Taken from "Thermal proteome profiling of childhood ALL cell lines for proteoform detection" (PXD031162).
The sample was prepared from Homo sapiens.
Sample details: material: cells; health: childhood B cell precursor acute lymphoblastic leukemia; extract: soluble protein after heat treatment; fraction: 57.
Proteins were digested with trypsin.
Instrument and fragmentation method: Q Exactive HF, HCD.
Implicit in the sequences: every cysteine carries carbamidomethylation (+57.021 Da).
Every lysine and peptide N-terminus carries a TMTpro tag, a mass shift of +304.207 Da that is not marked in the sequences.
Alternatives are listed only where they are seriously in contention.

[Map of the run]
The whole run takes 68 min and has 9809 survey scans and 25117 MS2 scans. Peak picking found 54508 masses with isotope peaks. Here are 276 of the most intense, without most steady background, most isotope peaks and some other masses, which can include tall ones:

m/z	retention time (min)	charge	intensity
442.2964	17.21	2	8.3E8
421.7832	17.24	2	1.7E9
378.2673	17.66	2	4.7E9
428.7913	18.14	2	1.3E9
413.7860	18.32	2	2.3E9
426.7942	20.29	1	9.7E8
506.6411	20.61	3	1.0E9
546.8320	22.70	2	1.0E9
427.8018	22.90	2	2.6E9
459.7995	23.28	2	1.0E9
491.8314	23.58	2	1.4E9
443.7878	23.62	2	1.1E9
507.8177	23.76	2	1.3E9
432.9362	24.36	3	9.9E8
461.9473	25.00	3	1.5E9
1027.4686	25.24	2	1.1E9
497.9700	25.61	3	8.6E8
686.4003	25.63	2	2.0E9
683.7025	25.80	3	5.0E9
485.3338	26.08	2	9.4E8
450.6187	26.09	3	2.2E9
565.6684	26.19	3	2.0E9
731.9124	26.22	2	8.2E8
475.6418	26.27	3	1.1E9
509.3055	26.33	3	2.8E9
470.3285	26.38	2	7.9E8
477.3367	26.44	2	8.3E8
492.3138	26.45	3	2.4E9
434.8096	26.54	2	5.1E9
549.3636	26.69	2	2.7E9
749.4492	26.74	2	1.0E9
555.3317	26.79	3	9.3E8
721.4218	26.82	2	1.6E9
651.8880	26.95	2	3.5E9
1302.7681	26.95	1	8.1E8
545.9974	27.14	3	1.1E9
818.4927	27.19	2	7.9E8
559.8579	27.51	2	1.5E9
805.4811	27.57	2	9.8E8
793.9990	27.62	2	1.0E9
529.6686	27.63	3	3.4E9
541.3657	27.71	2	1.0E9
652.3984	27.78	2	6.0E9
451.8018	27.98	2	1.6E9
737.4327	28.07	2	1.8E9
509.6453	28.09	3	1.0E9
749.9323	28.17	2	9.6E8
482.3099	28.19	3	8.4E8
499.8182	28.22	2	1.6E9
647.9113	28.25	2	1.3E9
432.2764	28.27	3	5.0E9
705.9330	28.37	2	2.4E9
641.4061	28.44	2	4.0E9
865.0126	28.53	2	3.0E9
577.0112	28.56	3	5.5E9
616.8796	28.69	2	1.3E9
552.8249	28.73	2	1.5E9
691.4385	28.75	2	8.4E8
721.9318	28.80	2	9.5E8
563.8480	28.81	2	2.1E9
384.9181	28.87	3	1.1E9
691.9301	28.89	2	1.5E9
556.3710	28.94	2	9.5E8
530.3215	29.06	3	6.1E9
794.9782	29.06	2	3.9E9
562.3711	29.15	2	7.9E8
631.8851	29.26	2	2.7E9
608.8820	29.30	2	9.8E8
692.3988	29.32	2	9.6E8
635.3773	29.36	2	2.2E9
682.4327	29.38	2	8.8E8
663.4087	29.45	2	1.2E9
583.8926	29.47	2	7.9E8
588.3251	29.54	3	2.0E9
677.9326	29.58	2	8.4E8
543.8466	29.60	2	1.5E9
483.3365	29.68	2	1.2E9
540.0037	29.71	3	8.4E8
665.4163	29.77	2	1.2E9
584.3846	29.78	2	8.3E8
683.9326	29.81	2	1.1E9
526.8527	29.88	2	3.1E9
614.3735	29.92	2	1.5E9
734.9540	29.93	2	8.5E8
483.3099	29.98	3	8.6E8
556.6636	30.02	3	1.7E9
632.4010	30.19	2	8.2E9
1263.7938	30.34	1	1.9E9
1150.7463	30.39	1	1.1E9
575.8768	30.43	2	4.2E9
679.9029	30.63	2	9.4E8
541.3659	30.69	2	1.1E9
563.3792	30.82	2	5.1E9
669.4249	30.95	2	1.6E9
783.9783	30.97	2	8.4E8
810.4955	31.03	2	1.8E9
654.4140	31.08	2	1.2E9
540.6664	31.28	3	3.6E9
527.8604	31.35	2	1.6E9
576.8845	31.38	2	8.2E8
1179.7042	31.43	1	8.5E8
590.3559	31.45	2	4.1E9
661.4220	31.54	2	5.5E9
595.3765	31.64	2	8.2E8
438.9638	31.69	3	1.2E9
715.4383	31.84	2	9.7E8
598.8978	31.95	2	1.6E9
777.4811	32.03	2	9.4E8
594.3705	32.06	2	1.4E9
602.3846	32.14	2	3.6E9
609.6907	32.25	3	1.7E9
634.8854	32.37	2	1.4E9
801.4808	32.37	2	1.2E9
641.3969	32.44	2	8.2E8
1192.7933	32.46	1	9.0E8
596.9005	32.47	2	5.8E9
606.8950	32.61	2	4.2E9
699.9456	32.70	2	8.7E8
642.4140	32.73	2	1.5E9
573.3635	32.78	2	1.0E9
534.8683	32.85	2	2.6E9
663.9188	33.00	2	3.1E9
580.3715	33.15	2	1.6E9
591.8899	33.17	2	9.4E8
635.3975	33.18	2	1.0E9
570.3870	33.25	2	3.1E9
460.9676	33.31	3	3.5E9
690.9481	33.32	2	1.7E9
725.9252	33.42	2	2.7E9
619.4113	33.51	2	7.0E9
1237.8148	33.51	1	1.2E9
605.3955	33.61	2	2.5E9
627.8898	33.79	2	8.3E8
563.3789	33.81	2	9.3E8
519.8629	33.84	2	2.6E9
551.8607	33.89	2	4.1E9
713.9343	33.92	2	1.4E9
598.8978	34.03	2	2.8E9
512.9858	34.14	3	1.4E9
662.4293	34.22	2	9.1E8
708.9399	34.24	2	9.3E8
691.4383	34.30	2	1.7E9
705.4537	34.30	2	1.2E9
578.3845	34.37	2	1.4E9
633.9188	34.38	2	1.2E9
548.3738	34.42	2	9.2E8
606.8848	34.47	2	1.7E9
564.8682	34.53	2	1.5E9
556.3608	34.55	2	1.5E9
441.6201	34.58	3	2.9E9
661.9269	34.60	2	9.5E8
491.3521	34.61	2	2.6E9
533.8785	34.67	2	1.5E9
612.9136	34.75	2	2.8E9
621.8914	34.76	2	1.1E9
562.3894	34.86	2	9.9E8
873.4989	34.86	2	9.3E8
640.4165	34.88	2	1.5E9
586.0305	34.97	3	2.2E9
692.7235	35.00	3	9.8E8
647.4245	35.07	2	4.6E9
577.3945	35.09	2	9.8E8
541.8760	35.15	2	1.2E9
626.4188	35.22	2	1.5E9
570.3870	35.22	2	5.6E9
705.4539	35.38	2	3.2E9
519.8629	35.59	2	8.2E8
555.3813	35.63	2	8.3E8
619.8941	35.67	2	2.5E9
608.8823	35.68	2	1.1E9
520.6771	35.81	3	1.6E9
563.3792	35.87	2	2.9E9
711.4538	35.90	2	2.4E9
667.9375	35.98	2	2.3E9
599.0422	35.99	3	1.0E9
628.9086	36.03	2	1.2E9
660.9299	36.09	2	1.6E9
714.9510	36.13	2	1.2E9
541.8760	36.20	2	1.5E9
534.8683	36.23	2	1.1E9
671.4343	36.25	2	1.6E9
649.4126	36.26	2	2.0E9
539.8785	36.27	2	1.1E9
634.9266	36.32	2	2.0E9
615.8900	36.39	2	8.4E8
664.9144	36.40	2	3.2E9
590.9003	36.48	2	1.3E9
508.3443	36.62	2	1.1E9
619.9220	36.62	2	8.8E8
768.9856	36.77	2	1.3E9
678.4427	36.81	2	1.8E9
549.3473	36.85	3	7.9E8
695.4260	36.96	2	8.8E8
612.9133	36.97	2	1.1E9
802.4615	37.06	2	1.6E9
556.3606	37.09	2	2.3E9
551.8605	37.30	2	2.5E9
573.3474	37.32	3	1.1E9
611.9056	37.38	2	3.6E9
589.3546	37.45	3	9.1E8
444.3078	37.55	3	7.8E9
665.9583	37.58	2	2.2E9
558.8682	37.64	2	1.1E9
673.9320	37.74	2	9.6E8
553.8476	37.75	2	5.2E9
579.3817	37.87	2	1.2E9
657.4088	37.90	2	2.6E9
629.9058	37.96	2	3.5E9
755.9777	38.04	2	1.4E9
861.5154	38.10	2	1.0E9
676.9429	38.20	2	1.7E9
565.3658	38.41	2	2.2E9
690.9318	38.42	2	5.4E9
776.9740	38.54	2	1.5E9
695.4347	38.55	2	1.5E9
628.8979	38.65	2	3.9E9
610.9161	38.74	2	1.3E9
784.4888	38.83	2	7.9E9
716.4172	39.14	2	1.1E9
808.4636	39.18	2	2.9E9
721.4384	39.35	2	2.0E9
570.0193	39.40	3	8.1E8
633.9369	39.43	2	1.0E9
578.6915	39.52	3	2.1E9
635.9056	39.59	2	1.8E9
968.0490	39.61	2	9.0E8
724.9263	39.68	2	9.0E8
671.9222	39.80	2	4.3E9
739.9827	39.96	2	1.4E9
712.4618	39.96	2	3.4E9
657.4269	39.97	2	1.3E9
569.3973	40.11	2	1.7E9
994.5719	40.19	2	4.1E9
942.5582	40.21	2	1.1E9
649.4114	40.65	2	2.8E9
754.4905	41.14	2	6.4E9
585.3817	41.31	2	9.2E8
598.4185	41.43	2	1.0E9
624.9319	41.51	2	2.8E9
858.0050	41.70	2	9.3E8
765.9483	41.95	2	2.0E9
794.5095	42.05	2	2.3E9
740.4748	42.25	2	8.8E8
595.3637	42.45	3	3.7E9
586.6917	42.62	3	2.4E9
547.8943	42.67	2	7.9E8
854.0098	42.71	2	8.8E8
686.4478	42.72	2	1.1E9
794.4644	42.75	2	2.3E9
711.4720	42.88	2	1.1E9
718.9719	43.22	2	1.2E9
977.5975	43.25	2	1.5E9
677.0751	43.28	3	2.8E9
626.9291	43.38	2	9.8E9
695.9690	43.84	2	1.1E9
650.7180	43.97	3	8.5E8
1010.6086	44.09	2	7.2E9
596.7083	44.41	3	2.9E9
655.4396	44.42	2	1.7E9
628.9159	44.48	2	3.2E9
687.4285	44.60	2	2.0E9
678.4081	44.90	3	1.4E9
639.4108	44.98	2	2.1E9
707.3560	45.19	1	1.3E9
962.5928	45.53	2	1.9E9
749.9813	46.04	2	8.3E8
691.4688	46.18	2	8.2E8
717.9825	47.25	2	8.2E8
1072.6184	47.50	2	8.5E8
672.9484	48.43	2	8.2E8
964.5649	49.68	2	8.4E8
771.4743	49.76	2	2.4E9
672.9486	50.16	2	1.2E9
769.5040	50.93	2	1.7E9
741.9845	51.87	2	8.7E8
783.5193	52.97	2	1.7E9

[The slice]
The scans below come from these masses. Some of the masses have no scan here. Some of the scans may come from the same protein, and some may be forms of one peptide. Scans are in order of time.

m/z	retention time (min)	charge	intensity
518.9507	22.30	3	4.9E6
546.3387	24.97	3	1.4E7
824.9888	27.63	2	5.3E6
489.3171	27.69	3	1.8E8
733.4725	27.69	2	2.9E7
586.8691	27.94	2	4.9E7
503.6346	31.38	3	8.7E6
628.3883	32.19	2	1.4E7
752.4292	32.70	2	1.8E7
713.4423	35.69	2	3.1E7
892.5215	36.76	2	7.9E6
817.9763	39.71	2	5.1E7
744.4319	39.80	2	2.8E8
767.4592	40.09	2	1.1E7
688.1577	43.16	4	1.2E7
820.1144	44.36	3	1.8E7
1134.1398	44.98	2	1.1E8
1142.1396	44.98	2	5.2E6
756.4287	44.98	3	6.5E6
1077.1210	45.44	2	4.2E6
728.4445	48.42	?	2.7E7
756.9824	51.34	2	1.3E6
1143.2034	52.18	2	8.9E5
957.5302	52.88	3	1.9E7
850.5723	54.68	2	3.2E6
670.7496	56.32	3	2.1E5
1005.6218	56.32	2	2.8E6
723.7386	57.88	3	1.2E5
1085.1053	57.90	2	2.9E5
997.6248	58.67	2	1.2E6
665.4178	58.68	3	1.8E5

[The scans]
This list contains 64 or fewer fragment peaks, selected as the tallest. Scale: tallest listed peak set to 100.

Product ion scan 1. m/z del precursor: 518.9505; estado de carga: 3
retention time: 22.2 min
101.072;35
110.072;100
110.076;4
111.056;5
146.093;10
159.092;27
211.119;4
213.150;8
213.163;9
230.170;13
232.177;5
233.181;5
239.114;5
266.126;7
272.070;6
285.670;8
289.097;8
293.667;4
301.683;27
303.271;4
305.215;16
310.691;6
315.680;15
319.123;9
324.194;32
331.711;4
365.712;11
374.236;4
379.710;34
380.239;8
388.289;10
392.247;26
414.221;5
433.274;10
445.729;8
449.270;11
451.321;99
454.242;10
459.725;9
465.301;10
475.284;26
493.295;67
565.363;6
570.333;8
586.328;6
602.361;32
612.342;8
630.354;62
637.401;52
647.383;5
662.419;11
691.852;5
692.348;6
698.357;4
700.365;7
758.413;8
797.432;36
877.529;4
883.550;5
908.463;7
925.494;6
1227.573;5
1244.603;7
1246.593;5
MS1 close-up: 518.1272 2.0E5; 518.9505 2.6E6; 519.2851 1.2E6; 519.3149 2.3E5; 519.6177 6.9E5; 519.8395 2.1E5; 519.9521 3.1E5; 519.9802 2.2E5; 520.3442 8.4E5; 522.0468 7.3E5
Candidate peptides:
* STHQCWK (prob. 99%)
From: Inorganic pyrophosphatase 2, mitochondrial (PPA2, Q9H2U2)
Explained peaks: [(451.321, "y1 +K"), (637.401, "y2 +W"), (797.432, "y3 +C"), (925.494, "y4 +Q"), (392.247, "b1 +S"), (493.295, "b2 +T"), (630.354, "b3 +H"), (315.680, "b3++"), (758.413, "b4 +Q"), (379.710, "b4++"), (459.725, "b5++ +C"), (310.691, "y2-NH3++"), (908.463, "y4-NH3"), (475.284, "b2-H2O"), (612.342, "b3-H2O"), (465.301, "a2"), (602.361, "a3"), (211.119, "internal-TH-CO"), (239.114, "internal-TH"), (266.126, "internal-HQ"), (289.097, "internal-QC"), (101.072, "imm(Q)"), (110.072, "imm(H)"), (159.092, "imm(W)"), (305.215, "whole tag")]

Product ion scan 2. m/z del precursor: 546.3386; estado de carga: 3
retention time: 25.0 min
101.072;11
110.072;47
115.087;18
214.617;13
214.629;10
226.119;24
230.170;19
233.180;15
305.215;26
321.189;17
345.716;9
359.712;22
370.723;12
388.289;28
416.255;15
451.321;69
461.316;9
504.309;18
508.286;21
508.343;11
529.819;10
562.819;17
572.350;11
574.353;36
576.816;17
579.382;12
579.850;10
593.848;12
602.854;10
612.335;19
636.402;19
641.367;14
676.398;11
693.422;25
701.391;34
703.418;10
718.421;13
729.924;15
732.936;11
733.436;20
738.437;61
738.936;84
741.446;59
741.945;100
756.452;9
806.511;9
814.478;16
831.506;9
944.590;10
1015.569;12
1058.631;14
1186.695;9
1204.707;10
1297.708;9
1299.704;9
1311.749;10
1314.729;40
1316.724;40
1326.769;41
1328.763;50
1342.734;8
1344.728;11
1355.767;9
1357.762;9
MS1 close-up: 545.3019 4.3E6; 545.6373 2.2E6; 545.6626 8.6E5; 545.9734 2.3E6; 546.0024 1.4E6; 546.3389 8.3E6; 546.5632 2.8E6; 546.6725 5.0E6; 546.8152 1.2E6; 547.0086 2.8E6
Candidate peptides:
* RQELLNQK (prob. 99%)
From: Intersectin-2 (ITSN2, Q9NZM3)
Explained peaks: [(451.321, "y1 +K"), (579.382, "y2 +Q"), (693.422, "y3 +N"), (806.511, "y4 +L"), (461.316, "b1 +R"), (718.421, "b3 +QE"), (359.712, "b3++"), (831.506, "b4 +L"), (416.255, "b4++"), (944.590, "b5 +L"), (1058.631, "b6 +N"), (529.819, "b6++"), (1186.695, "b7 +Q"), (593.848, "b7++"), (676.398, "y3-NH3"), (579.850, "y7-H2O++"), (572.350, "b2-NH3"), (701.391, "b3-NH3"), (814.478, "b4-NH3"), (101.072, "imm(Q)"), (305.215, "whole tag")]

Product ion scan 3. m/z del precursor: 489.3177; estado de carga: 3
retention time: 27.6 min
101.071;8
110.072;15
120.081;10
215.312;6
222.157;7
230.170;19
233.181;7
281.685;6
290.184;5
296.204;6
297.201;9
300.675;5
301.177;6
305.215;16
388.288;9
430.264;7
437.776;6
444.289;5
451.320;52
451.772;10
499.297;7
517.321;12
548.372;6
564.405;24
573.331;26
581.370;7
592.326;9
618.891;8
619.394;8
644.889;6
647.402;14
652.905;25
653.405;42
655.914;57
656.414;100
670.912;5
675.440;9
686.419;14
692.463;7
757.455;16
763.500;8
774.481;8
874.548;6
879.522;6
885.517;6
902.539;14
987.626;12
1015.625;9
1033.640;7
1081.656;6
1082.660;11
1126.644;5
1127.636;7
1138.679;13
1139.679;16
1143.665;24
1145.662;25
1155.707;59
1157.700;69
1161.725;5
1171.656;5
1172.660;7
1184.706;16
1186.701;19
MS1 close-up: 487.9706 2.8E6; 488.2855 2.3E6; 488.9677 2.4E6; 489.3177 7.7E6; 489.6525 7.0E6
Candidate peptides:
* REIAQLK (prob. 98%)
From: Unconventional myosin-XVIIIa (MYO18A, Q92614) (or a close relative)
Explained peaks: [(451.320, "y1 +K"), (564.405, "y2 +L"), (692.463, "y3 +Q"), (763.500, "y4 +A"), (774.481, "b4"), (902.539, "b5 +Q"), (451.772, "b5++"), (1015.625, "b6 +L"), (987.626, "y6-H2O"), (573.331, "b2-NH3"), (686.419, "b3-NH3"), (757.455, "b4-NH3"), (885.517, "b5-NH3"), (874.548, "a5"), (101.071, "imm(Q)"), (305.215, "whole tag")]

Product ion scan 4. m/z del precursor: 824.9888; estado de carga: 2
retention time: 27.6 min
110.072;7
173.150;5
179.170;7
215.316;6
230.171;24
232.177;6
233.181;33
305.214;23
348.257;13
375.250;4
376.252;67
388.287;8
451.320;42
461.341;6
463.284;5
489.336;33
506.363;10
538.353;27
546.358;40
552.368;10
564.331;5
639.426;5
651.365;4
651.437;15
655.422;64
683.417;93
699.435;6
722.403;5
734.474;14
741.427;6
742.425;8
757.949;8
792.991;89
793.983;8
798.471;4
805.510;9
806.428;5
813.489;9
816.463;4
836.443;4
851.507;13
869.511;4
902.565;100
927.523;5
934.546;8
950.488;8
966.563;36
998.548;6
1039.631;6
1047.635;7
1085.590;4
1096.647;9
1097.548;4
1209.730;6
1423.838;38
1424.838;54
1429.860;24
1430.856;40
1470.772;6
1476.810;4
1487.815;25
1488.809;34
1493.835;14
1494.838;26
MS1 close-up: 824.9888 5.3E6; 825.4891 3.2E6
Candidate peptides:
* ALGHPAM[Oxidation]LSK (prob. 99%)
From: Ubiquitin carboxyl-terminal hydrolase 9X (USP9X, Q93008)
Explained peaks: [(451.320, "y1 +K"), (538.353, "y2 +S"), (651.437, "y3 +L"), (798.471, "y4 +M[Oxidation]"), (869.511, "y5 +A"), (966.563, "y6 +P"), (376.252, "b1 +A"), (489.336, "b2 +L"), (546.358, "b3 +G"), (683.417, "b4 +H"), (851.507, "b6 +PA"), (998.548, "b7 +M[Oxidation]"), (734.474, "y4-CH4SO"), (805.510, "y5-CH4SO"), (902.565, "y6-CH4SO"), (1096.647, "y8-CH4SO"), (1209.730, "y9-CH4SO"), (934.546, "b7-CH4SO"), (1047.635, "b8-CH4SO"), (348.257, "a1"), (461.341, "a2"), (655.422, "a4"), (792.991, "parent-CH4SO++"), (110.072, "imm(H)"), (305.214, "whole tag")]

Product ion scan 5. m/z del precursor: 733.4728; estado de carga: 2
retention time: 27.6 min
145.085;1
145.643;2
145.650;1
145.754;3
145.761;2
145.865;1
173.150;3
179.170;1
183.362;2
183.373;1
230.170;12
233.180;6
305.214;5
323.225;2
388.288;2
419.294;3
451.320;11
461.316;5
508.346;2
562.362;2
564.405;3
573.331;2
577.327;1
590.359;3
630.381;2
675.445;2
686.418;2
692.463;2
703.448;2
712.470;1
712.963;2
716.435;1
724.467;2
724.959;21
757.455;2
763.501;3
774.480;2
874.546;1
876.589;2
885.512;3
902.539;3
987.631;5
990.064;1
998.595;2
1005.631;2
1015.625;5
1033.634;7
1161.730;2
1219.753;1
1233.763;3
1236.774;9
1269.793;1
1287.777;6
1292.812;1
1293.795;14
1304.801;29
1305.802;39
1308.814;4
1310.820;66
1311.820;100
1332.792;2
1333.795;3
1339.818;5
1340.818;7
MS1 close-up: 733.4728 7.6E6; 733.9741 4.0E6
The same neutral mass as scan 3, at another charge and at about the same time. Shared peaks include that scan's b4, b5, b6, y1, y2, y3 and y4.
Candidate peptides:
* REIAQLK (prob. 99%)
From: Unconventional myosin-XVIIIa (MYO18A, Q92614) (or a close relative)
Explained peaks: [(451.320, "y1 +K"), (564.405, "y2 +L"), (692.463, "y3 +Q"), (763.501, "y4 +A"), (876.589, "y5 +I"), (1005.631, "y6 +E"), (461.316, "b1 +R"), (590.359, "b2 +E"), (703.448, "b3 +I"), (774.480, "b4 +A"), (902.539, "b5 +Q"), (1015.625, "b6 +L"), (573.331, "b2-NH3"), (686.418, "b3-NH3"), (757.455, "b4-NH3"), (885.512, "b5-NH3"), (998.595, "b6-NH3"), (562.362, "a2"), (675.445, "a3"), (874.546, "a5"), (987.631, "a6"), (724.467, "parent-H2O++"), (724.959, "parent-NH3++"), (305.214, "whole tag")]

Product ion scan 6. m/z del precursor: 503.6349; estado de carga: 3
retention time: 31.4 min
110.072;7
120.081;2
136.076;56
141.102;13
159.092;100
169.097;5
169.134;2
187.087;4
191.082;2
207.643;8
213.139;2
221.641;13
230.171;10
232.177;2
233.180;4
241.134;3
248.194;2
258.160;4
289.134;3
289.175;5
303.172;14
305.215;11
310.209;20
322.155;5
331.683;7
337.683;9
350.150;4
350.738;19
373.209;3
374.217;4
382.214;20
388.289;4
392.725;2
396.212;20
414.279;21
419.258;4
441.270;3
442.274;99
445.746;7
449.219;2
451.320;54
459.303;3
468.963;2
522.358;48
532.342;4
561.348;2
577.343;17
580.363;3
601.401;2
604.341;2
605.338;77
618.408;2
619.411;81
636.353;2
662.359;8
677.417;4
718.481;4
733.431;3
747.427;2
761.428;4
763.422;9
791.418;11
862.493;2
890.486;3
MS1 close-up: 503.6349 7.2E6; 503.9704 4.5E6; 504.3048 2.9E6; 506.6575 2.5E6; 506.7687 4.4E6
Candidate peptides:
* HYWVPAK (prob. 99%)
From: Acyl-coenzyme A thioesterase 8 (ACOT8, O14734)
Explained peaks: [(451.320, "y1 +K"), (522.358, "y2 +A"), (619.411, "y3 +P"), (310.209, "y3++"), (718.481, "y4 +V"), (442.274, "b1 +H"), (221.641, "b1++"), (605.338, "b2 +Y"), (303.172, "b2++"), (791.418, "b3 +W"), (396.212, "b3++"), (890.486, "b4 +V"), (445.746, "b4++"), (601.401, "y3-H2O"), (414.279, "a1"), (577.343, "a2"), (763.422, "a3"), (862.493, "a4"), (141.102, "internal-PA-CO"), (169.097, "internal-PA"), (322.155, "internal-YW-CO"), (350.150, "internal-YW"), (449.219, "internal-YWV"), (110.072, "imm(H)"), (136.076, "imm(Y)"), (159.092, "imm(W)"), (305.215, "whole tag")]

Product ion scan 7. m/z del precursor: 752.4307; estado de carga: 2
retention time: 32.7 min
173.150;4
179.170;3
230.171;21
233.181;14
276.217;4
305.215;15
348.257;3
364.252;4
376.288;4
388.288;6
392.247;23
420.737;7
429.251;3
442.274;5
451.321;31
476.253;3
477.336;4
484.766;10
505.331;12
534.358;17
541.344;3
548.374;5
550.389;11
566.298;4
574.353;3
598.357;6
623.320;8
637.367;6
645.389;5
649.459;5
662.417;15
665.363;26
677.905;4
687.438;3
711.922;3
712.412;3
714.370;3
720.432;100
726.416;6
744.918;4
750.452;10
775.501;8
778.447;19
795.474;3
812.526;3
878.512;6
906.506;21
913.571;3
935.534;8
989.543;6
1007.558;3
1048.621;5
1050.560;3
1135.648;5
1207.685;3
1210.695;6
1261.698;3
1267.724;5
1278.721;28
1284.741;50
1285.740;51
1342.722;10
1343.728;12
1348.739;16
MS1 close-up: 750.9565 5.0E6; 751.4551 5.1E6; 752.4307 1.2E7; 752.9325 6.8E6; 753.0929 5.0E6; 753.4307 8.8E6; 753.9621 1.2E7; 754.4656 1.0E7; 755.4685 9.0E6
Candidate peptides:
* SLCIQM[Oxidation]K (prob. 99%)
From: Unconventional myosin-XVIIIa (MYO18A, Q92614)
Explained peaks: [(451.321, "y1 +K"), (598.357, "y2 +M[Oxidation]"), (726.416, "y3 +Q"), (392.247, "b1 +S"), (505.331, "b2 +L"), (665.363, "b3 +C"), (778.447, "b4 +I"), (906.506, "b5 +Q"), (534.358, "y2-CH4SO"), (662.417, "y3-CH4SO"), (775.501, "y4-CH4SO"), (935.534, "y5-CH4SO"), (1048.621, "y6-CH4SO"), (989.543, "b6-CH4SO"), (364.252, "a1"), (477.336, "a2"), (637.367, "a3"), (750.452, "a4"), (878.512, "a5"), (720.432, "parent-CH4SO++"), (305.215, "whole tag")]

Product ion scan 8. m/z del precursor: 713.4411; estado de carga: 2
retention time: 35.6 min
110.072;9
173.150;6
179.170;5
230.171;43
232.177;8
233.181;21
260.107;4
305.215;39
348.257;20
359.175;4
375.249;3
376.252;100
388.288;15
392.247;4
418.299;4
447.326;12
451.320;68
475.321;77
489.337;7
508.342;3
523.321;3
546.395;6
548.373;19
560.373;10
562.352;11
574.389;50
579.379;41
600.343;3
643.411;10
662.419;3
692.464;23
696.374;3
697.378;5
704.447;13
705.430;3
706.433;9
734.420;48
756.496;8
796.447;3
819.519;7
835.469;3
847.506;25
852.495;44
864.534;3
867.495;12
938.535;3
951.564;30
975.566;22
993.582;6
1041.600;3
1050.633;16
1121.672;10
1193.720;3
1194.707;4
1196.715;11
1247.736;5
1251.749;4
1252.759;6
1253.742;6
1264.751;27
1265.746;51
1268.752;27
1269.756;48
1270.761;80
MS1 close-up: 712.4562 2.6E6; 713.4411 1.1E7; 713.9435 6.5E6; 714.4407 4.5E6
Candidate peptides:
* AVVCIQK (prob. 99%)
From: ATP-binding cassette sub-family E member 1 (ABCE1, P61221)
Explained peaks: [(451.320, "y1 +K"), (579.379, "y2 +Q"), (692.464, "y3 +I"), (852.495, "y4 +C"), (951.564, "y5 +V"), (1050.633, "y6 +V"), (376.252, "b1 +A"), (475.321, "b2 +V"), (574.389, "b3 +V"), (734.420, "b4 +C"), (847.506, "b5 +I"), (975.566, "b6 +Q"), (562.352, "y2-NH3"), (835.469, "y4-NH3"), (348.257, "a1"), (447.326, "a2"), (546.395, "a3"), (260.107, "internal-VC"), (359.175, "internal-VVC"), (305.215, "whole tag")]

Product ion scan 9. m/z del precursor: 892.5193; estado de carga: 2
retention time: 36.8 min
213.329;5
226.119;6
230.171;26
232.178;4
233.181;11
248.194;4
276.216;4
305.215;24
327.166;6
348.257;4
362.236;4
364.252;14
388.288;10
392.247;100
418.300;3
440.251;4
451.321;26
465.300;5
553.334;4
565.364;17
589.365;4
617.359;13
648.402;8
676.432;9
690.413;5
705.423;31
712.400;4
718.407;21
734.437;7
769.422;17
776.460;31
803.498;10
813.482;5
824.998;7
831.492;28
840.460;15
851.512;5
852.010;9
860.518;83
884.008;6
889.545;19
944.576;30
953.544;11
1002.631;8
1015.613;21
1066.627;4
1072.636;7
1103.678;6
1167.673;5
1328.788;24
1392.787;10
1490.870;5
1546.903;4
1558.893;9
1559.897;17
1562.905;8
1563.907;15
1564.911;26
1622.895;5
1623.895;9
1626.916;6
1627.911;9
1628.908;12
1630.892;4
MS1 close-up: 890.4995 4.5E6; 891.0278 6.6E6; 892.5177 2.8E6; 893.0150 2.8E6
Candidate peptides:
* SPQTLLAGM[Oxidation]NK (prob. 99%)
From: ATP-binding cassette sub-family E member 1 (ABCE1, P61221)
Explained peaks: [(451.321, "y1 +K"), (565.364, "y2 +N"), (712.400, "y3 +M[Oxidation]"), (769.422, "y4 +G"), (840.460, "y5 +A"), (953.544, "y6 +L"), (1066.627, "y7 +L"), (1167.673, "y8 +T"), (1392.787, "y10 +PQ"), (392.247, "b1 +S"), (617.359, "b3 +PQ"), (718.407, "b4 +T"), (831.492, "b5 +L"), (944.576, "b6 +L"), (1015.613, "b7 +A"), (1072.636, "b8 +G"), (648.402, "y3-CH4SO"), (705.423, "y4-CH4SO"), (776.460, "y5-CH4SO"), (889.545, "y6-CH4SO"), (1002.631, "y7-CH4SO"), (1103.678, "y8-CH4SO"), (1328.788, "y10-CH4SO"), (813.482, "b5-H2O"), (364.252, "a1"), (589.365, "a3"), (690.413, "a4"), (803.498, "a5"), (860.518, "parent-CH4SO++"), (884.008, "parent-NH3++"), (226.119, "internal-PQ"), (327.166, "internal-PQT"), (440.251, "internal-PQTL"), (553.334, "internal-PQTLL"), (305.215, "whole tag")]

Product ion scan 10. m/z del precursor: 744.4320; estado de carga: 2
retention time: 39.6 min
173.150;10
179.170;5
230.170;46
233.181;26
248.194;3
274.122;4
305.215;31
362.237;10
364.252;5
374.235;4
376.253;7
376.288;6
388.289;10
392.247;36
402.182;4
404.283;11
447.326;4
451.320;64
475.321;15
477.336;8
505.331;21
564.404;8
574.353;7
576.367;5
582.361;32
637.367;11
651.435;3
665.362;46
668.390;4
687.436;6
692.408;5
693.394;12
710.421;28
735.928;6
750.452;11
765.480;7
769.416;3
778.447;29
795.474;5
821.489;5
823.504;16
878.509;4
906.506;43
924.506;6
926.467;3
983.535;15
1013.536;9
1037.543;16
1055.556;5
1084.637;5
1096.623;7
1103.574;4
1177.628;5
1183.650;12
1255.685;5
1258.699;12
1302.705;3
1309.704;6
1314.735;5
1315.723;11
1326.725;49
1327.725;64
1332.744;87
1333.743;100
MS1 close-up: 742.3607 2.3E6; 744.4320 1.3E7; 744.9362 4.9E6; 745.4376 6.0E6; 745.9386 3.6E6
Against scan 7, the neutral mass is about 16.00 Da lighter. The peaks in common include scan 7's b1, b2, b3, b4, b5 and y1. Shifted by that mass: that scan's y2 to 582.361, y3 to 710.421.
Candidate peptides:
* SLCIQMK (prob. 99%)
From: Unconventional myosin-XVIIIa (MYO18A, Q92614)
Explained peaks: [(451.320, "y1 +K"), (582.361, "y2 +M"), (710.421, "y3 +Q"), (823.504, "y4 +I"), (983.535, "y5 +C"), (1096.623, "y6 +L"), (392.247, "b1 +S"), (505.331, "b2 +L"), (665.362, "b3 +C"), (778.447, "b4 +I"), (906.506, "b5 +Q"), (1037.543, "b6 +M"), (692.408, "y3-H2O"), (693.394, "y3-NH3"), (364.252, "a1"), (477.336, "a2"), (637.367, "a3"), (750.452, "a4"), (878.509, "a5"), (402.182, "internal-CIQ"), (305.215, "whole tag")]

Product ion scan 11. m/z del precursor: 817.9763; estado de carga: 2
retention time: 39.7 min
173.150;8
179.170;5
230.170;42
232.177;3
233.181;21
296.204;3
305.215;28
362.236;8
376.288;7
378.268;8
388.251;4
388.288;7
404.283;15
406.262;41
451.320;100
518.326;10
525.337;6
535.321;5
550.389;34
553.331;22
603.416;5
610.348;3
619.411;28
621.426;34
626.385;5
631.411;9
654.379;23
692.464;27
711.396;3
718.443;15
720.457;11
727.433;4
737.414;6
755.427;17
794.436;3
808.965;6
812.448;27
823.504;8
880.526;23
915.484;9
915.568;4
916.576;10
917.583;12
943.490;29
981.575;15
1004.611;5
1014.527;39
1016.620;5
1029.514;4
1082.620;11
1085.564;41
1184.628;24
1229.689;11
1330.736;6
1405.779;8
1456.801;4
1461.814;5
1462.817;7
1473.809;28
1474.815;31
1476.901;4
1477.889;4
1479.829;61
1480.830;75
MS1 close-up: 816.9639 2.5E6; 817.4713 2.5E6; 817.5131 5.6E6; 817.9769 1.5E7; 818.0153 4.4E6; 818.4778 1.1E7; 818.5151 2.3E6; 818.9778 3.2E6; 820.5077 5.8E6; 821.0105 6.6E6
Candidate peptides:
* TFTTGMAAVK (prob. 99%)
From: Unconventional myosin-XVIIIa (MYO18A, Q92614)
Explained peaks: [(451.320, "y1 +K"), (550.389, "y2 +V"), (621.426, "y3 +A"), (692.464, "y4 +A"), (823.504, "y5 +M"), (880.526, "y6 +G"), (981.575, "y7 +T"), (1082.620, "y8 +T"), (1229.689, "y9 +F"), (406.262, "b1 +T"), (553.331, "b2 +F"), (654.379, "b3 +T"), (755.427, "b4 +T"), (812.448, "b5 +G"), (943.490, "b6 +M"), (1014.527, "b7 +A"), (1085.564, "b8 +A"), (1184.628, "b9 +V"), (603.416, "y3-H2O"), (535.321, "b2-H2O"), (737.414, "b4-H2O"), (794.436, "b5-H2O"), (378.268, "a1"), (525.337, "a2"), (626.385, "a3"), (727.433, "a4"), (808.965, "parent-H2O++"), (305.215, "whole tag")]

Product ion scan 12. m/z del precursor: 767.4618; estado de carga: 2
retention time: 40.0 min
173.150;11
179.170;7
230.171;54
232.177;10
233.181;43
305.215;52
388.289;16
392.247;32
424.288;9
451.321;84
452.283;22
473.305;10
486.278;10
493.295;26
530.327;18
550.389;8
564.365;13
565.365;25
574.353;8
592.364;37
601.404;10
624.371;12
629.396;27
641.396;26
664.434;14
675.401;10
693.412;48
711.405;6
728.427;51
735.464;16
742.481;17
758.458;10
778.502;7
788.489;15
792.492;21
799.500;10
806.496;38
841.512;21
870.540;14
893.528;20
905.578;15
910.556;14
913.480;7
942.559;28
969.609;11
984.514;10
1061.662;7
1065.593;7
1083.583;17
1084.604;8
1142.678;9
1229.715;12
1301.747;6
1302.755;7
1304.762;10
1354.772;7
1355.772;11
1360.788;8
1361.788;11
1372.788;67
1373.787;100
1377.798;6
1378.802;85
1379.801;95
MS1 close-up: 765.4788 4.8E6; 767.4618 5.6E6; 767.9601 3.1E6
Candidate peptides:
* FTTGMAAVK (prob. 50%)
From: Unconventional myosin-XVIIIa (MYO18A, Q92614), if the peptide is right
Explained peaks: [(451.321, "y1 +K"), (550.389, "y2 +V"), (452.283, "b1 +F"), (711.405, "b4 +TTG"), (913.480, "b6 +MA"), (984.514, "b7 +A"), (1083.583, "b8 +V"), (424.288, "a1"), (305.215, "whole tag")]

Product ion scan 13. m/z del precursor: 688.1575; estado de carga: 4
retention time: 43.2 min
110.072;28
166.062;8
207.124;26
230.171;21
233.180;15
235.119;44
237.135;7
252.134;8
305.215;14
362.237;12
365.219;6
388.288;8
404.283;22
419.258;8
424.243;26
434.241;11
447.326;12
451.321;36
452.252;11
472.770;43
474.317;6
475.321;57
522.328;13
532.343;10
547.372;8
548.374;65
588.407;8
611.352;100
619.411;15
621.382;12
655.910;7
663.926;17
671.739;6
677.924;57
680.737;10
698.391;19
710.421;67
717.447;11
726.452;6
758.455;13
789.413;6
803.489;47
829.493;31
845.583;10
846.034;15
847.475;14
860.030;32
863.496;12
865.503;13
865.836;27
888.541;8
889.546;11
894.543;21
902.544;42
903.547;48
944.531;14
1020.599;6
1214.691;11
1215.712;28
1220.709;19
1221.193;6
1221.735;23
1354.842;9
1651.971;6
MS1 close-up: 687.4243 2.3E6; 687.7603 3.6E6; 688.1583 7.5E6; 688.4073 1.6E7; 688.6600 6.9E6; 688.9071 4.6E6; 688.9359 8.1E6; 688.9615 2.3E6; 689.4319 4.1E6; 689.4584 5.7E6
Candidate peptides:
* VALEGLRPTIPPGISPHVCK (prob. 99%)
From: Scaffold protein ILK (ILK, Q13418)
Explained peaks: [(451.321, "y1 +K"), (611.352, "y2 +C"), (710.421, "y3 +V"), (847.475, "y4 +H"), (424.243, "y4++"), (944.531, "y5 +P"), (472.770, "y5++"), (698.391, "y10++"), (404.283, "b1 +V"), (475.321, "b2 +A"), (588.407, "b3 +L"), (717.447, "b4 +E"), (522.328, "b7++ +GLR"), (621.382, "b9++ +PT"), (1354.842, "b10 +I"), (677.924, "b10++"), (726.452, "b11++ +P"), (803.489, "b13++ +PG"), (860.030, "b14++ +I"), (903.547, "b15++ +S"), (1020.599, "b17++ +PH"), (680.737, "b17+++"), (894.543, "b15-H2O++"), (447.326, "a2"), (207.124, "internal-PH-CO"), (235.119, "internal-PH"), (237.135, "internal-HV"), (252.134, "internal-PPG"), (365.219, "internal-IPPG"), (452.252, "internal-PPGIS"), (110.072, "imm(H)"), (305.215, "whole tag")]
Further peaks fit a co-eluting peptide: GLPWAPK, 2+, precursor 688.93. Ions: y2 548.374, y3 619.411, b4 758.455, b5 829.493, y5 902.544

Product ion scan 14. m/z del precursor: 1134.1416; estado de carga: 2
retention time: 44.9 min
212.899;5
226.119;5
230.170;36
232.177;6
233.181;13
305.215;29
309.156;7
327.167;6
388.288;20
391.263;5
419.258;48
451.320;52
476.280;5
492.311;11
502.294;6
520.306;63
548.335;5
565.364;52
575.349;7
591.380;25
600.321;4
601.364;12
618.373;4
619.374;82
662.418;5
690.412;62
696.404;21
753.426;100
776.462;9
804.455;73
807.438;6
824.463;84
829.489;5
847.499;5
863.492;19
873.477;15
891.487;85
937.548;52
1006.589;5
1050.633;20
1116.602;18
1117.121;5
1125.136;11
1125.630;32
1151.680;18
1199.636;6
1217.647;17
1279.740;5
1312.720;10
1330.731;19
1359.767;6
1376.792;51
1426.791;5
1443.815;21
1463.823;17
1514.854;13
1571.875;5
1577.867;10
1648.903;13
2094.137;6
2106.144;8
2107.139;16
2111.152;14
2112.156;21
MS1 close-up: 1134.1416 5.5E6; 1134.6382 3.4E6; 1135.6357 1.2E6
Candidate peptides:
* NTVANSPQTLLAGMNK (prob. 99%)
From: ATP-binding cassette sub-family E member 1 (ABCE1, P61221)
Explained peaks: [(451.320, "y1 +K"), (565.364, "y2 +N"), (696.404, "y3 +M"), (753.426, "y4 +G"), (824.463, "y5 +A"), (937.548, "y6 +L"), (1050.633, "y7 +L"), (1151.680, "y8 +T"), (1279.740, "y9 +Q"), (1376.792, "y10 +P"), (1463.823, "y11 +S"), (1577.867, "y12 +N"), (1648.903, "y13 +A"), (419.258, "b1 +N"), (520.306, "b2 +T"), (619.374, "b3 +V"), (690.412, "b4 +A"), (804.455, "b5 +N"), (891.487, "b6 +S"), (1116.602, "b8 +PQ"), (1217.647, "b9 +T"), (1330.731, "b10 +L"), (1443.815, "b11 +L"), (1514.854, "b12 +A"), (1571.875, "b13 +G"), (548.335, "y2-NH3"), (807.438, "y5-NH3"), (1359.767, "y10-NH3"), (502.294, "b2-H2O"), (601.364, "b3-H2O"), (873.477, "b6-H2O"), (1199.636, "b9-H2O"), (1312.720, "b10-H2O"), (1426.791, "b11-NH3"), (391.263, "a1"), (492.311, "a2"), (591.380, "a3"), (662.418, "a4"), (776.462, "a5"), (863.492, "a6"), (1125.136, "parent-H2O++"), (1125.630, "parent-NH3++"), (226.119, "internal-PQ"), (309.156, "internal-PQT-H2O"), (327.167, "internal-PQT"), (305.215, "whole tag")]

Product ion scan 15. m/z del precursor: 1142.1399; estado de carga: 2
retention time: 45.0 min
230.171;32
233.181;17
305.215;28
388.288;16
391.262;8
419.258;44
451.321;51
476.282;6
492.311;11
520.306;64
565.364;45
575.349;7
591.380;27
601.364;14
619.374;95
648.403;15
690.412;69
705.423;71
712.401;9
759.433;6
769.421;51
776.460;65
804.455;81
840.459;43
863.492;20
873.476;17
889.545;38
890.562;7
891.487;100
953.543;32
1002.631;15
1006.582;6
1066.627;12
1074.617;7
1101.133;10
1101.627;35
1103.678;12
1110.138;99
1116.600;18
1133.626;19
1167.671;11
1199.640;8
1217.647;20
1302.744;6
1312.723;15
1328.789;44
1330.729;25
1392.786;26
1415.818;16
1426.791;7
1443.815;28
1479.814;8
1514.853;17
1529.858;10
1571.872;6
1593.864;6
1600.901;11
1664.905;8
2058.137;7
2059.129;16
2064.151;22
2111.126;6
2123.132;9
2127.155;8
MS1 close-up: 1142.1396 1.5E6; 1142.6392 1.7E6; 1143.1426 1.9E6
Compared with scan 14, this peptide measures about 16.00 Da heavier. Recurring here: that scan's b8, b9, b10, b11, b12, b13, y1 and y2. Moved by the same mass: that scan's y3 to 712.401, y4 to 769.421, y5 to 840.459, y6 to 953.543, y7 to 1066.627.
Candidate peptides:
* NTVANSPQTLLAGM[Oxidation]NK (prob. 99%)
From: ATP-binding cassette sub-family E member 1 (ABCE1, P61221)
Explained peaks: [(451.321, "y1 +K"), (565.364, "y2 +N"), (712.401, "y3 +M[Oxidation]"), (769.421, "y4 +G"), (840.459, "y5 +A"), (953.543, "y6 +L"), (1066.627, "y7 +L"), (1167.671, "y8 +T"), (1392.786, "y10 +PQ"), (1479.814, "y11 +S"), (1593.864, "y12 +N"), (1664.905, "y13 +A"), (419.258, "b1 +N"), (520.306, "b2 +T"), (619.374, "b3 +V"), (690.412, "b4 +A"), (804.455, "b5 +N"), (891.487, "b6 +S"), (1116.600, "b8 +PQ"), (1217.647, "b9 +T"), (1330.729, "b10 +L"), (1443.815, "b11 +L"), (1514.853, "b12 +A"), (1571.872, "b13 +G"), (648.403, "y3-CH4SO"), (705.423, "y4-CH4SO"), (889.545, "y6-CH4SO"), (1002.631, "y7-CH4SO"), (1103.678, "y8-CH4SO"), (1328.789, "y10-CH4SO"), (1529.858, "y12-CH4SO"), (1600.901, "y13-CH4SO"), (601.364, "b3-H2O"), (873.476, "b6-H2O"), (1199.640, "b9-H2O"), (1312.723, "b10-H2O"), (1426.791, "b11-NH3"), (391.262, "a1"), (492.311, "a2"), (591.380, "a3"), (776.460, "a5"), (863.492, "a6"), (1302.744, "a10"), (1415.818, "a11"), (1110.138, "parent-CH4SO++"), (1133.626, "parent-NH3++"), (305.215, "whole tag")]

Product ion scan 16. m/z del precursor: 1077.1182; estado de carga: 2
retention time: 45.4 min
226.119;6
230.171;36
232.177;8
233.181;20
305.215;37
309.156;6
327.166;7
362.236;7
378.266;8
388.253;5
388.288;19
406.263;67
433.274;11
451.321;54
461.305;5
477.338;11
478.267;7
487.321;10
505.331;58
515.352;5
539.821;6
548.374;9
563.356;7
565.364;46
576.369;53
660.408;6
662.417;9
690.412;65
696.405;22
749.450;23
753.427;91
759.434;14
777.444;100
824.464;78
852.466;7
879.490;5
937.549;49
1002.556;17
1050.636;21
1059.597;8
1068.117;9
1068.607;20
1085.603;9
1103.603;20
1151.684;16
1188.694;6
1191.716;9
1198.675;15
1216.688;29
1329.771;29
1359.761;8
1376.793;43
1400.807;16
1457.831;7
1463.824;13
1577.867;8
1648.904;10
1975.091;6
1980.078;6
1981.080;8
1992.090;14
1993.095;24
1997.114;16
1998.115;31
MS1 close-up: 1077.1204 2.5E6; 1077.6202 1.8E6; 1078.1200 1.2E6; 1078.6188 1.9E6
Compared with scan 14, this peptide measures about 114.05 Da lighter. Recurring here: scan 14's y5, y6, y7, y8, y10, y11, y12 and y13. Moved by the same mass: that scan's b2 to 406.263 (b1 here), b3 to 505.331 (b2 here), b4 to 576.369 (b3 here), b5 to 690.412 (b4 here), b6 to 777.444 (b5 here).
Candidate peptides:
* TVANSPQTLLAGMNK (prob. 99%)
From: ATP-binding cassette sub-family E member 1 (ABCE1, P61221)
Explained peaks: [(451.321, "y1 +K"), (565.364, "y2 +N"), (696.405, "y3 +M"), (753.427, "y4 +G"), (824.464, "y5 +A"), (937.549, "y6 +L"), (1050.636, "y7 +L"), (1151.684, "y8 +T"), (1376.793, "y10 +PQ"), (1463.824, "y11 +S"), (1577.867, "y12 +N"), (1648.904, "y13 +A"), (406.263, "b1 +T"), (505.331, "b2 +V"), (576.369, "b3 +A"), (690.412, "b4 +N"), (777.444, "b5 +S"), (1002.556, "b7 +PQ"), (1103.603, "b8 +T"), (1216.688, "b9 +L"), (1329.771, "b10 +L"), (1400.807, "b11 +A"), (1457.831, "b12 +G"), (1359.761, "y10-NH3"), (487.321, "b2-H2O"), (759.434, "b5-H2O"), (1085.603, "b8-H2O"), (1198.675, "b9-H2O"), (378.266, "a1"), (477.338, "a2"), (548.374, "a3"), (662.417, "a4"), (749.450, "a5"), (1188.694, "a9"), (1068.117, "parent-H2O++"), (1068.607, "parent-NH3++"), (226.119, "internal-PQ"), (309.156, "internal-PQT-H2O"), (327.166, "internal-PQT"), (305.215, "whole tag")]

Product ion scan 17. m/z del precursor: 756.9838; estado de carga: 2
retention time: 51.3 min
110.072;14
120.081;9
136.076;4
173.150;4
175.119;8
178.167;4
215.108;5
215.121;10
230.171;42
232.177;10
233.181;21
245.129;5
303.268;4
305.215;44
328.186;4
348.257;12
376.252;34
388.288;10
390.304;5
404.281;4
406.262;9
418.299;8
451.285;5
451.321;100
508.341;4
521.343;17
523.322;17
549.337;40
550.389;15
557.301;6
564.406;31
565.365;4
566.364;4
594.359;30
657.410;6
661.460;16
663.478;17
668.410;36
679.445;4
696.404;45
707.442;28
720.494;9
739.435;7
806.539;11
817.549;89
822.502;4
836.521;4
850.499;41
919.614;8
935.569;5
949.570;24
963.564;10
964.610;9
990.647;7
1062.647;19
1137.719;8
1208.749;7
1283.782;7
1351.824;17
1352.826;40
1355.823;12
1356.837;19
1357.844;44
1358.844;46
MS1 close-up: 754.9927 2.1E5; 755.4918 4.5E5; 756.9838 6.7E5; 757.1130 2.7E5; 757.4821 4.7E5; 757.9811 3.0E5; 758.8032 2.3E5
Candidate peptides:
* AFALE[Methyl]VIK (prob. 90%)
From: Inorganic pyrophosphatase 2, mitochondrial (PPA2, Q9H2U2)
Explained peaks: [(451.321, "y1 +K"), (564.406, "y2 +I"), (663.478, "y3 +V"), (806.539, "y4 +E[Methyl]"), (919.614, "y5 +L"), (990.647, "y6 +A"), (1137.719, "y7 +F"), (376.252, "b1 +A"), (523.322, "b2 +F"), (594.359, "b3 +A"), (707.442, "b4 +L"), (850.499, "b5 +E[Methyl]"), (949.570, "b6 +V"), (1062.647, "b7 +I"), (348.257, "a1"), (566.364, "a3"), (679.445, "a4"), (822.502, "a5"), (328.186, "internal-ALE[Methyl]"), (120.081, "imm(F)"), (305.215, "whole tag")]

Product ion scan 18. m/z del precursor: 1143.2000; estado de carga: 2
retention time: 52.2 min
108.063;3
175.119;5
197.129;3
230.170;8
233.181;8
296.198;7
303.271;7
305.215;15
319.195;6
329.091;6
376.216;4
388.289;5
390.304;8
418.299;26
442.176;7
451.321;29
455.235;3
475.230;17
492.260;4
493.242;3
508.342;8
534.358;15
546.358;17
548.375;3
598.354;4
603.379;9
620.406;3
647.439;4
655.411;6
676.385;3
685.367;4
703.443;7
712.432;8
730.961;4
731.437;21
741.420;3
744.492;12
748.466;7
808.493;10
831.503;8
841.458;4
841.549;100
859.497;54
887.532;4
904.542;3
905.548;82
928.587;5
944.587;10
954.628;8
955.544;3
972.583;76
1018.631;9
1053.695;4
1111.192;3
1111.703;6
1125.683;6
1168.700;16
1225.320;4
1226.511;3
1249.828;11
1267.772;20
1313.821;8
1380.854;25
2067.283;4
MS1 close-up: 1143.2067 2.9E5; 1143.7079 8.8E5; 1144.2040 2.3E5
Candidate peptides:
* LQGQQLPVVLPPIM[Oxidation]K (prob. 99%)
From: Intersectin-2 (ITSN2, Q9NZM3)
Explained peaks: [(451.321, "y1 +K"), (598.354, "y2 +M[Oxidation]"), (808.493, "y4 +PI"), (905.548, "y5 +P"), (1018.631, "y6 +L"), (1313.821, "y9 +PVV"), (418.299, "b1 +L"), (546.358, "b2 +Q"), (603.379, "b3 +G"), (731.437, "b4 +Q"), (859.497, "b5 +Q"), (972.583, "b6 +L"), (1168.700, "b8 +PV"), (1267.772, "b9 +V"), (1380.854, "b10 +L"), (534.358, "y2-CH4SO"), (647.439, "y3-CH4SO"), (744.492, "y4-CH4SO"), (841.549, "y5-CH4SO"), (954.628, "y6-CH4SO"), (1053.695, "y7-CH4SO"), (1249.828, "y9-CH4SO"), (390.304, "a1"), (703.443, "a4"), (831.503, "a5"), (944.587, "a6"), (197.129, "internal-PV"), (296.198, "internal-PVV"), (455.235, "internal-PPIM[Oxidation]"), (305.215, "whole tag")]

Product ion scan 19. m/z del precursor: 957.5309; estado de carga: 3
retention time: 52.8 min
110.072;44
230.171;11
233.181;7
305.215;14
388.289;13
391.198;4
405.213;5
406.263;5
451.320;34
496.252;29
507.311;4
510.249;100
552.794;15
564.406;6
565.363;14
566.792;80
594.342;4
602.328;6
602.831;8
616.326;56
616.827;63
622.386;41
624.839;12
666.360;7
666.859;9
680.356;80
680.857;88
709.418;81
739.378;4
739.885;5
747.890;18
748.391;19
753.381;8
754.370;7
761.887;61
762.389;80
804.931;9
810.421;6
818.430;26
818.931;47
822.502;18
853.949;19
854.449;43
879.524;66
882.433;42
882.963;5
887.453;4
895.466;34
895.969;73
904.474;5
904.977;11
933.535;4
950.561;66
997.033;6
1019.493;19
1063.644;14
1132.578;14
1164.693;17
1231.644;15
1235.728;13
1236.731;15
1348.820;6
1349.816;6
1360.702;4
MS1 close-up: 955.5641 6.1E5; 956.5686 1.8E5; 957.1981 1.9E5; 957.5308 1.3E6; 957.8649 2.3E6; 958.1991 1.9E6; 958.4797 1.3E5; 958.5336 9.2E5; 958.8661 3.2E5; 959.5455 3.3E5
Candidate peptides:
* TTSCQHLVQYLATIAGISGNK (prob. 99%)
From: Unconventional myosin-XVIIIa (MYO18A, Q92614)
Explained peaks: [(451.320, "y1 +K"), (565.363, "y2 +N"), (622.386, "y3 +G"), (709.418, "y4 +S"), (822.502, "y5 +I"), (879.524, "y6 +G"), (950.561, "y7 +A"), (1063.644, "y8 +I"), (1164.693, "y9 +T"), (1235.728, "y10 +A"), (1348.820, "y11 +L"), (406.263, "b1 +T"), (507.311, "b2 +T"), (594.342, "b3 +S"), (754.370, "b4 +C"), (882.433, "b5 +Q"), (1019.493, "b6 +H"), (510.249, "b6++"), (1132.578, "b7 +L"), (566.792, "b7++"), (1231.644, "b8 +V"), (616.326, "b8++"), (680.356, "b9++ +Q"), (761.887, "b10++ +Y"), (818.430, "b11++ +L"), (853.949, "b12++ +A"), (904.474, "b13++ +T"), (933.535, "y7-NH3"), (753.381, "b10-NH3++"), (895.466, "b13-H2O++"), (391.198, "internal-VQY"), (405.213, "internal-QYL"), (110.072, "imm(H)"), (305.215, "whole tag"), (616.827, "b8++ 13C"), (680.857, "b9++ 13C"), (762.389, "b10++ 13C"), (818.931, "b11++ 13C"), (1236.731, "y10 13C"), (1349.816, "y11 13C")]

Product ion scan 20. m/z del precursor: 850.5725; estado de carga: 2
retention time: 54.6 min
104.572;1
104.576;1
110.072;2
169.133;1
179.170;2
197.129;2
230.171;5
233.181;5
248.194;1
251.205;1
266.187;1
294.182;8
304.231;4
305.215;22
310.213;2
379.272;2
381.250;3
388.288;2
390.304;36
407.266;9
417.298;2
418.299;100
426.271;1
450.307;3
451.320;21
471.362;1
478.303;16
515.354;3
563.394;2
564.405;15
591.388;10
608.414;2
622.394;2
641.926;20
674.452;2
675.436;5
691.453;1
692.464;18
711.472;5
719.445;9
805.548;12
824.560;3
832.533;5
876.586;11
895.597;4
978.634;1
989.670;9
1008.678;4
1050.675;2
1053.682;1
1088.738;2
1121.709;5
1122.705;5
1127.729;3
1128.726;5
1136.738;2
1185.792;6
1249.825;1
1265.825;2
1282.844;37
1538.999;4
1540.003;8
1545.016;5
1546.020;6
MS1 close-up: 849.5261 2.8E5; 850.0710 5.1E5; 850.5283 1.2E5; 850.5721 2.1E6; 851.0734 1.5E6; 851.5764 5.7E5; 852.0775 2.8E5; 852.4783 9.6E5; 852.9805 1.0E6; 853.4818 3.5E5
Candidate peptides:
* LPPVLAIQLK (prob. 99%)
From: Ubiquitin carboxyl-terminal hydrolase 9X (USP9X, Q93008)
Explained peaks: [(451.320, "y1 +K"), (564.405, "y2 +L"), (692.464, "y3 +Q"), (805.548, "y4 +I"), (876.586, "y5 +A"), (989.670, "y6 +L"), (1088.738, "y7 +V"), (1185.792, "y8 +P"), (1282.844, "y9 +P"), (641.926, "y9++"), (418.299, "b1 +L"), (515.354, "b2 +P"), (711.472, "b4 +PV"), (824.560, "b5 +L"), (895.597, "b6 +A"), (1008.678, "b7 +I"), (1136.738, "b8 +Q"), (1249.825, "b9 +L"), (674.452, "y3-H2O"), (675.436, "y3-NH3"), (1265.825, "y9-NH3"), (390.304, "a1"), (169.133, "internal-PV-CO"), (197.129, "internal-PV"), (294.182, "internal-PPV"), (310.213, "internal-PVL"), (381.250, "internal-PVLA"), (407.266, "internal-PPVL"), (426.271, "internal-LAIQ"), (478.303, "internal-PPVLA"), (591.388, "internal-PPVLAI"), (622.394, "internal-PVLAIQ"), (305.215, "whole tag")]

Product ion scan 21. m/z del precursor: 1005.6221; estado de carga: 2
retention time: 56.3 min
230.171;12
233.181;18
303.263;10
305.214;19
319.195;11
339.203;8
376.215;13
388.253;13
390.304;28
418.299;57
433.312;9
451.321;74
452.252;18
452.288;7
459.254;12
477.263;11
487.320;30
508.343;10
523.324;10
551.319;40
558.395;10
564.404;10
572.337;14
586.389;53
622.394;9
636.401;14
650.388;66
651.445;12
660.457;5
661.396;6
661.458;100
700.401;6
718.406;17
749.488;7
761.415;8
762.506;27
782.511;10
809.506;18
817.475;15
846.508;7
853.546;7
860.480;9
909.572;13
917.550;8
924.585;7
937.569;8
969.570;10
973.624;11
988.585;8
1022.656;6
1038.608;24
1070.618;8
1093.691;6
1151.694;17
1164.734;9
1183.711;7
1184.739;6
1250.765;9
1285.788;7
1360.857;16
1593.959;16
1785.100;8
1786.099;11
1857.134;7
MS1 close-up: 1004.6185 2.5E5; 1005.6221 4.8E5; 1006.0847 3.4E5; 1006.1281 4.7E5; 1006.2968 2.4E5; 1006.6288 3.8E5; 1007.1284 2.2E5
Candidate peptides:
* M[Oxidation]VVPVAALFTPLK (prob. 99%)
From: Protein transport protein Sec23A (SEC23A, Q15436)
Explained peaks: [(451.321, "y1 +K"), (564.404, "y2 +L"), (661.458, "y3 +P"), (762.506, "y4 +T"), (909.572, "y5 +F"), (1022.656, "y6 +L"), (1093.691, "y7 +A"), (1164.734, "y8 +A"), (1360.857, "y10 +PV"), (452.252, "b1 +M[Oxidation]"), (551.319, "b2 +V"), (650.388, "b3 +V"), (846.508, "b5 +PV"), (917.550, "b6 +A"), (988.585, "b7 +A"), (433.312, "y1-H2O"), (487.320, "b2-CH4SO"), (586.389, "b3-CH4SO"), (782.511, "b5-CH4SO"), (853.546, "b6-CH4SO"), (924.585, "b7-CH4SO"), (1184.739, "b9-CH4SO"), (1285.788, "b10-CH4SO"), (523.324, "a2"), (622.394, "a3"), (973.624, "parent-CH4SO++"), (339.203, "internal-PVAA"), (452.288, "internal-PVAAL"), (305.214, "whole tag")]

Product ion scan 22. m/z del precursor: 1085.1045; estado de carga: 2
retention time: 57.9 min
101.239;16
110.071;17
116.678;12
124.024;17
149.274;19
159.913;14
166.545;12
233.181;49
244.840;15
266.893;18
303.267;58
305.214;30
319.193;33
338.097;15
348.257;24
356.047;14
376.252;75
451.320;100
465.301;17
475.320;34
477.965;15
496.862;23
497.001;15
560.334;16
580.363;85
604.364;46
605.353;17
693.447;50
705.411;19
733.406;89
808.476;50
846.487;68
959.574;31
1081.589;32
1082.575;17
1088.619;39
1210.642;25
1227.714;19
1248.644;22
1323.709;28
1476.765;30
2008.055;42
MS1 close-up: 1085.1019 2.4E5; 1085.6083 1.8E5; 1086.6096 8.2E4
Candidate peptides:
* AVEELLECLDLEK (prob. 99%)
From: Unconventional myosin-XVIIIa (MYO18A, Q92614)
Explained peaks: [(451.320, "y1 +K"), (580.363, "y2 +E"), (693.447, "y3 +L"), (808.476, "y4 +D"), (1081.589, "y6 +CL"), (1210.642, "y7 +E"), (1323.709, "y8 +L"), (376.252, "b1 +A"), (475.320, "b2 +V"), (604.364, "b3 +E"), (733.406, "b4 +E"), (846.487, "b5 +L"), (959.574, "b6 +L"), (1088.619, "b7 +E"), (1248.644, "b8 +C"), (1476.765, "b10 +LD"), (348.257, "a1"), (705.411, "a4"), (305.214, "whole tag")]

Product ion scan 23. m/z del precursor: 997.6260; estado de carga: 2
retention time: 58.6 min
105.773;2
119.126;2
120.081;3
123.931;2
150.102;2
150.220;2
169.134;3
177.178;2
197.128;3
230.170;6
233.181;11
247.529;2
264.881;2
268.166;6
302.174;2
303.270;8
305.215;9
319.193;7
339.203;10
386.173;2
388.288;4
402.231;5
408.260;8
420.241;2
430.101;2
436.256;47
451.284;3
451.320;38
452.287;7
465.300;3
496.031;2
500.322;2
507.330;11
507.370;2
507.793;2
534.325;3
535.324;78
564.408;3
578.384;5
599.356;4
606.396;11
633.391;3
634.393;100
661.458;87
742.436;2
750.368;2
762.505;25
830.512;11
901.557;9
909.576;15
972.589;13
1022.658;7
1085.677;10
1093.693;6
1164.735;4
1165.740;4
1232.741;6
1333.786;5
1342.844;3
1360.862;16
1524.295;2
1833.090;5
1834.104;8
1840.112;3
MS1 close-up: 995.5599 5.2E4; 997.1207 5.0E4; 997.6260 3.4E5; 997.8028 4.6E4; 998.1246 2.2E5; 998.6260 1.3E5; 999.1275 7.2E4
Compared with scan 21, this peptide measures about 15.99 Da lighter. Recurring here: scan 21's y2, y3, y4, y5, y6, y7, y8 and y10. Moved by the same mass: scan 21's b1 to 436.256, b2 to 535.324, b3 to 634.393, b5 to 830.512, b6 to 901.557.
Candidate peptides:
* MVVPVAALFTPLK (prob. 99%)
From: Protein transport protein Sec23A (SEC23A, Q15436)
Explained peaks: [(451.320, "y1 +K"), (564.408, "y2 +L"), (661.458, "y3 +P"), (762.505, "y4 +T"), (909.576, "y5 +F"), (1022.658, "y6 +L"), (1093.693, "y7 +A"), (1164.735, "y8 +A"), (1360.862, "y10 +PV"), (436.256, "b1 +M"), (535.324, "b2 +V"), (634.393, "b3 +V"), (830.512, "b5 +PV"), (901.557, "b6 +A"), (972.589, "b7 +A"), (1085.677, "b8 +L"), (1232.741, "b9 +F"), (1333.786, "b10 +T"), (1342.844, "y10-H2O"), (408.260, "a1"), (507.330, "a2"), (606.396, "a3"), (169.134, "internal-VP-CO"), (197.128, "internal-VP"), (268.166, "internal-PVA"), (339.203, "internal-PVAA"), (452.287, "internal-PVAAL"), (599.356, "internal-PVAALF"), (120.081, "imm(F)"), (305.215, "whole tag"), (1165.740, "y8 13C")]

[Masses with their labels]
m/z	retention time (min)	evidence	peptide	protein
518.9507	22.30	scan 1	STHQCWK	PPA2
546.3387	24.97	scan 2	RQELLNQK	ITSN2
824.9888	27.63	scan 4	ALGHPAM[Oxidation]LSK	USP9X
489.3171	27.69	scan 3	REIAQLK	MYO18A (or a close relative)
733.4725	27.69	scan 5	REIAQLK	MYO18A (or a close relative)
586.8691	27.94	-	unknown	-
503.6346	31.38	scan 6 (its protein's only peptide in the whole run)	HYWVPAK	ACOT8 (rests on one peptide)
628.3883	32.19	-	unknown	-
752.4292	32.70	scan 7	SLCIQM[Oxidation]K	MYO18A
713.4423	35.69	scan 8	AVVCIQK	ABCE1
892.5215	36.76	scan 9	SPQTLLAGM[Oxidation]NK	ABCE1
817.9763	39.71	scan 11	TFTTGMAAVK	MYO18A
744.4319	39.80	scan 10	SLCIQMK	MYO18A
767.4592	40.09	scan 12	FTTGMAAVK (only a guess)	MYO18A, if the peptide is right
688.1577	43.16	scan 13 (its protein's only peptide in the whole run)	VALEGLRPTIPPGISPHVCK	ILK (rests on one peptide)
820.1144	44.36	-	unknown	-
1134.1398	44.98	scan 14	NTVANSPQTLLAGMNK	ABCE1
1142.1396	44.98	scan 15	NTVANSPQTLLAGM[Oxidation]NK	ABCE1
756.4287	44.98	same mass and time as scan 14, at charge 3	NTVANSPQTLLAGMNK	ABCE1
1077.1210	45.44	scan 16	TVANSPQTLLAGMNK	ABCE1
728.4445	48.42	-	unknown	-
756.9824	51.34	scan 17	AFALE[Methyl]VIK	PPA2
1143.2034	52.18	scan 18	LQGQQLPVVLPPIM[Oxidation]K	ITSN2
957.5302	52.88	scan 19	TTSCQHLVQYLATIAGISGNK	MYO18A
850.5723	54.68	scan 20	LPPVLAIQLK	USP9X
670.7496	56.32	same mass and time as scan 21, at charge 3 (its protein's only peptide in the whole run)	M[Oxidation]VVPVAALFTPLK	SEC23A (rests on one peptide)
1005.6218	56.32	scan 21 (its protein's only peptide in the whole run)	M[Oxidation]VVPVAALFTPLK	SEC23A (rests on one peptide)
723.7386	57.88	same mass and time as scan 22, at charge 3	AVEELLECLDLEK	MYO18A
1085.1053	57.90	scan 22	AVEELLECLDLEK	MYO18A
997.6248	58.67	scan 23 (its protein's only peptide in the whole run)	MVVPVAALFTPLK	SEC23A (rests on one peptide)
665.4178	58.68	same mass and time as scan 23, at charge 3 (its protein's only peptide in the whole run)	MVVPVAALFTPLK	SEC23A (rests on one peptide)

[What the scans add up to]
- Scans 1 and 17: 2 peptides of Inorganic pyrophosphatase 2, mitochondrial (PPA2, Q9H2U2). These scans cover residues 262-276 of its 334 residues.
- Scans 2 and 18: 2 peptides of Intersectin-2 (ITSN2, Q9NZM3). These scans cover residues 90-104 and 467-474 of its 1697 residues.
- Scans 3, 5, 7, 10, 11, 19 and 22: 5 peptides of Unconventional myosin-XVIIIa (MYO18A, Q92614). These scans cover residues 505-525, 1008-1017, 1020-1026, 1148-1160 and 1683-1689 of its 2054 residues. 1 of the peptides could also come from a close relative. Scan 12 may belong here too.
- Scans 4 and 20: 2 peptides of Ubiquitin carboxyl-terminal hydrolase 9X (USP9X, Q93008). These scans cover residues 1703-1712 and 1789-1798 of its 2554 residues.
- Scans 8, 9, 14, 15 and 16: 4 peptides of ATP-binding cassette sub-family E member 1 (ABCE1, P61221). These scans cover residues 228-234 and 542-557 of its 599 residues.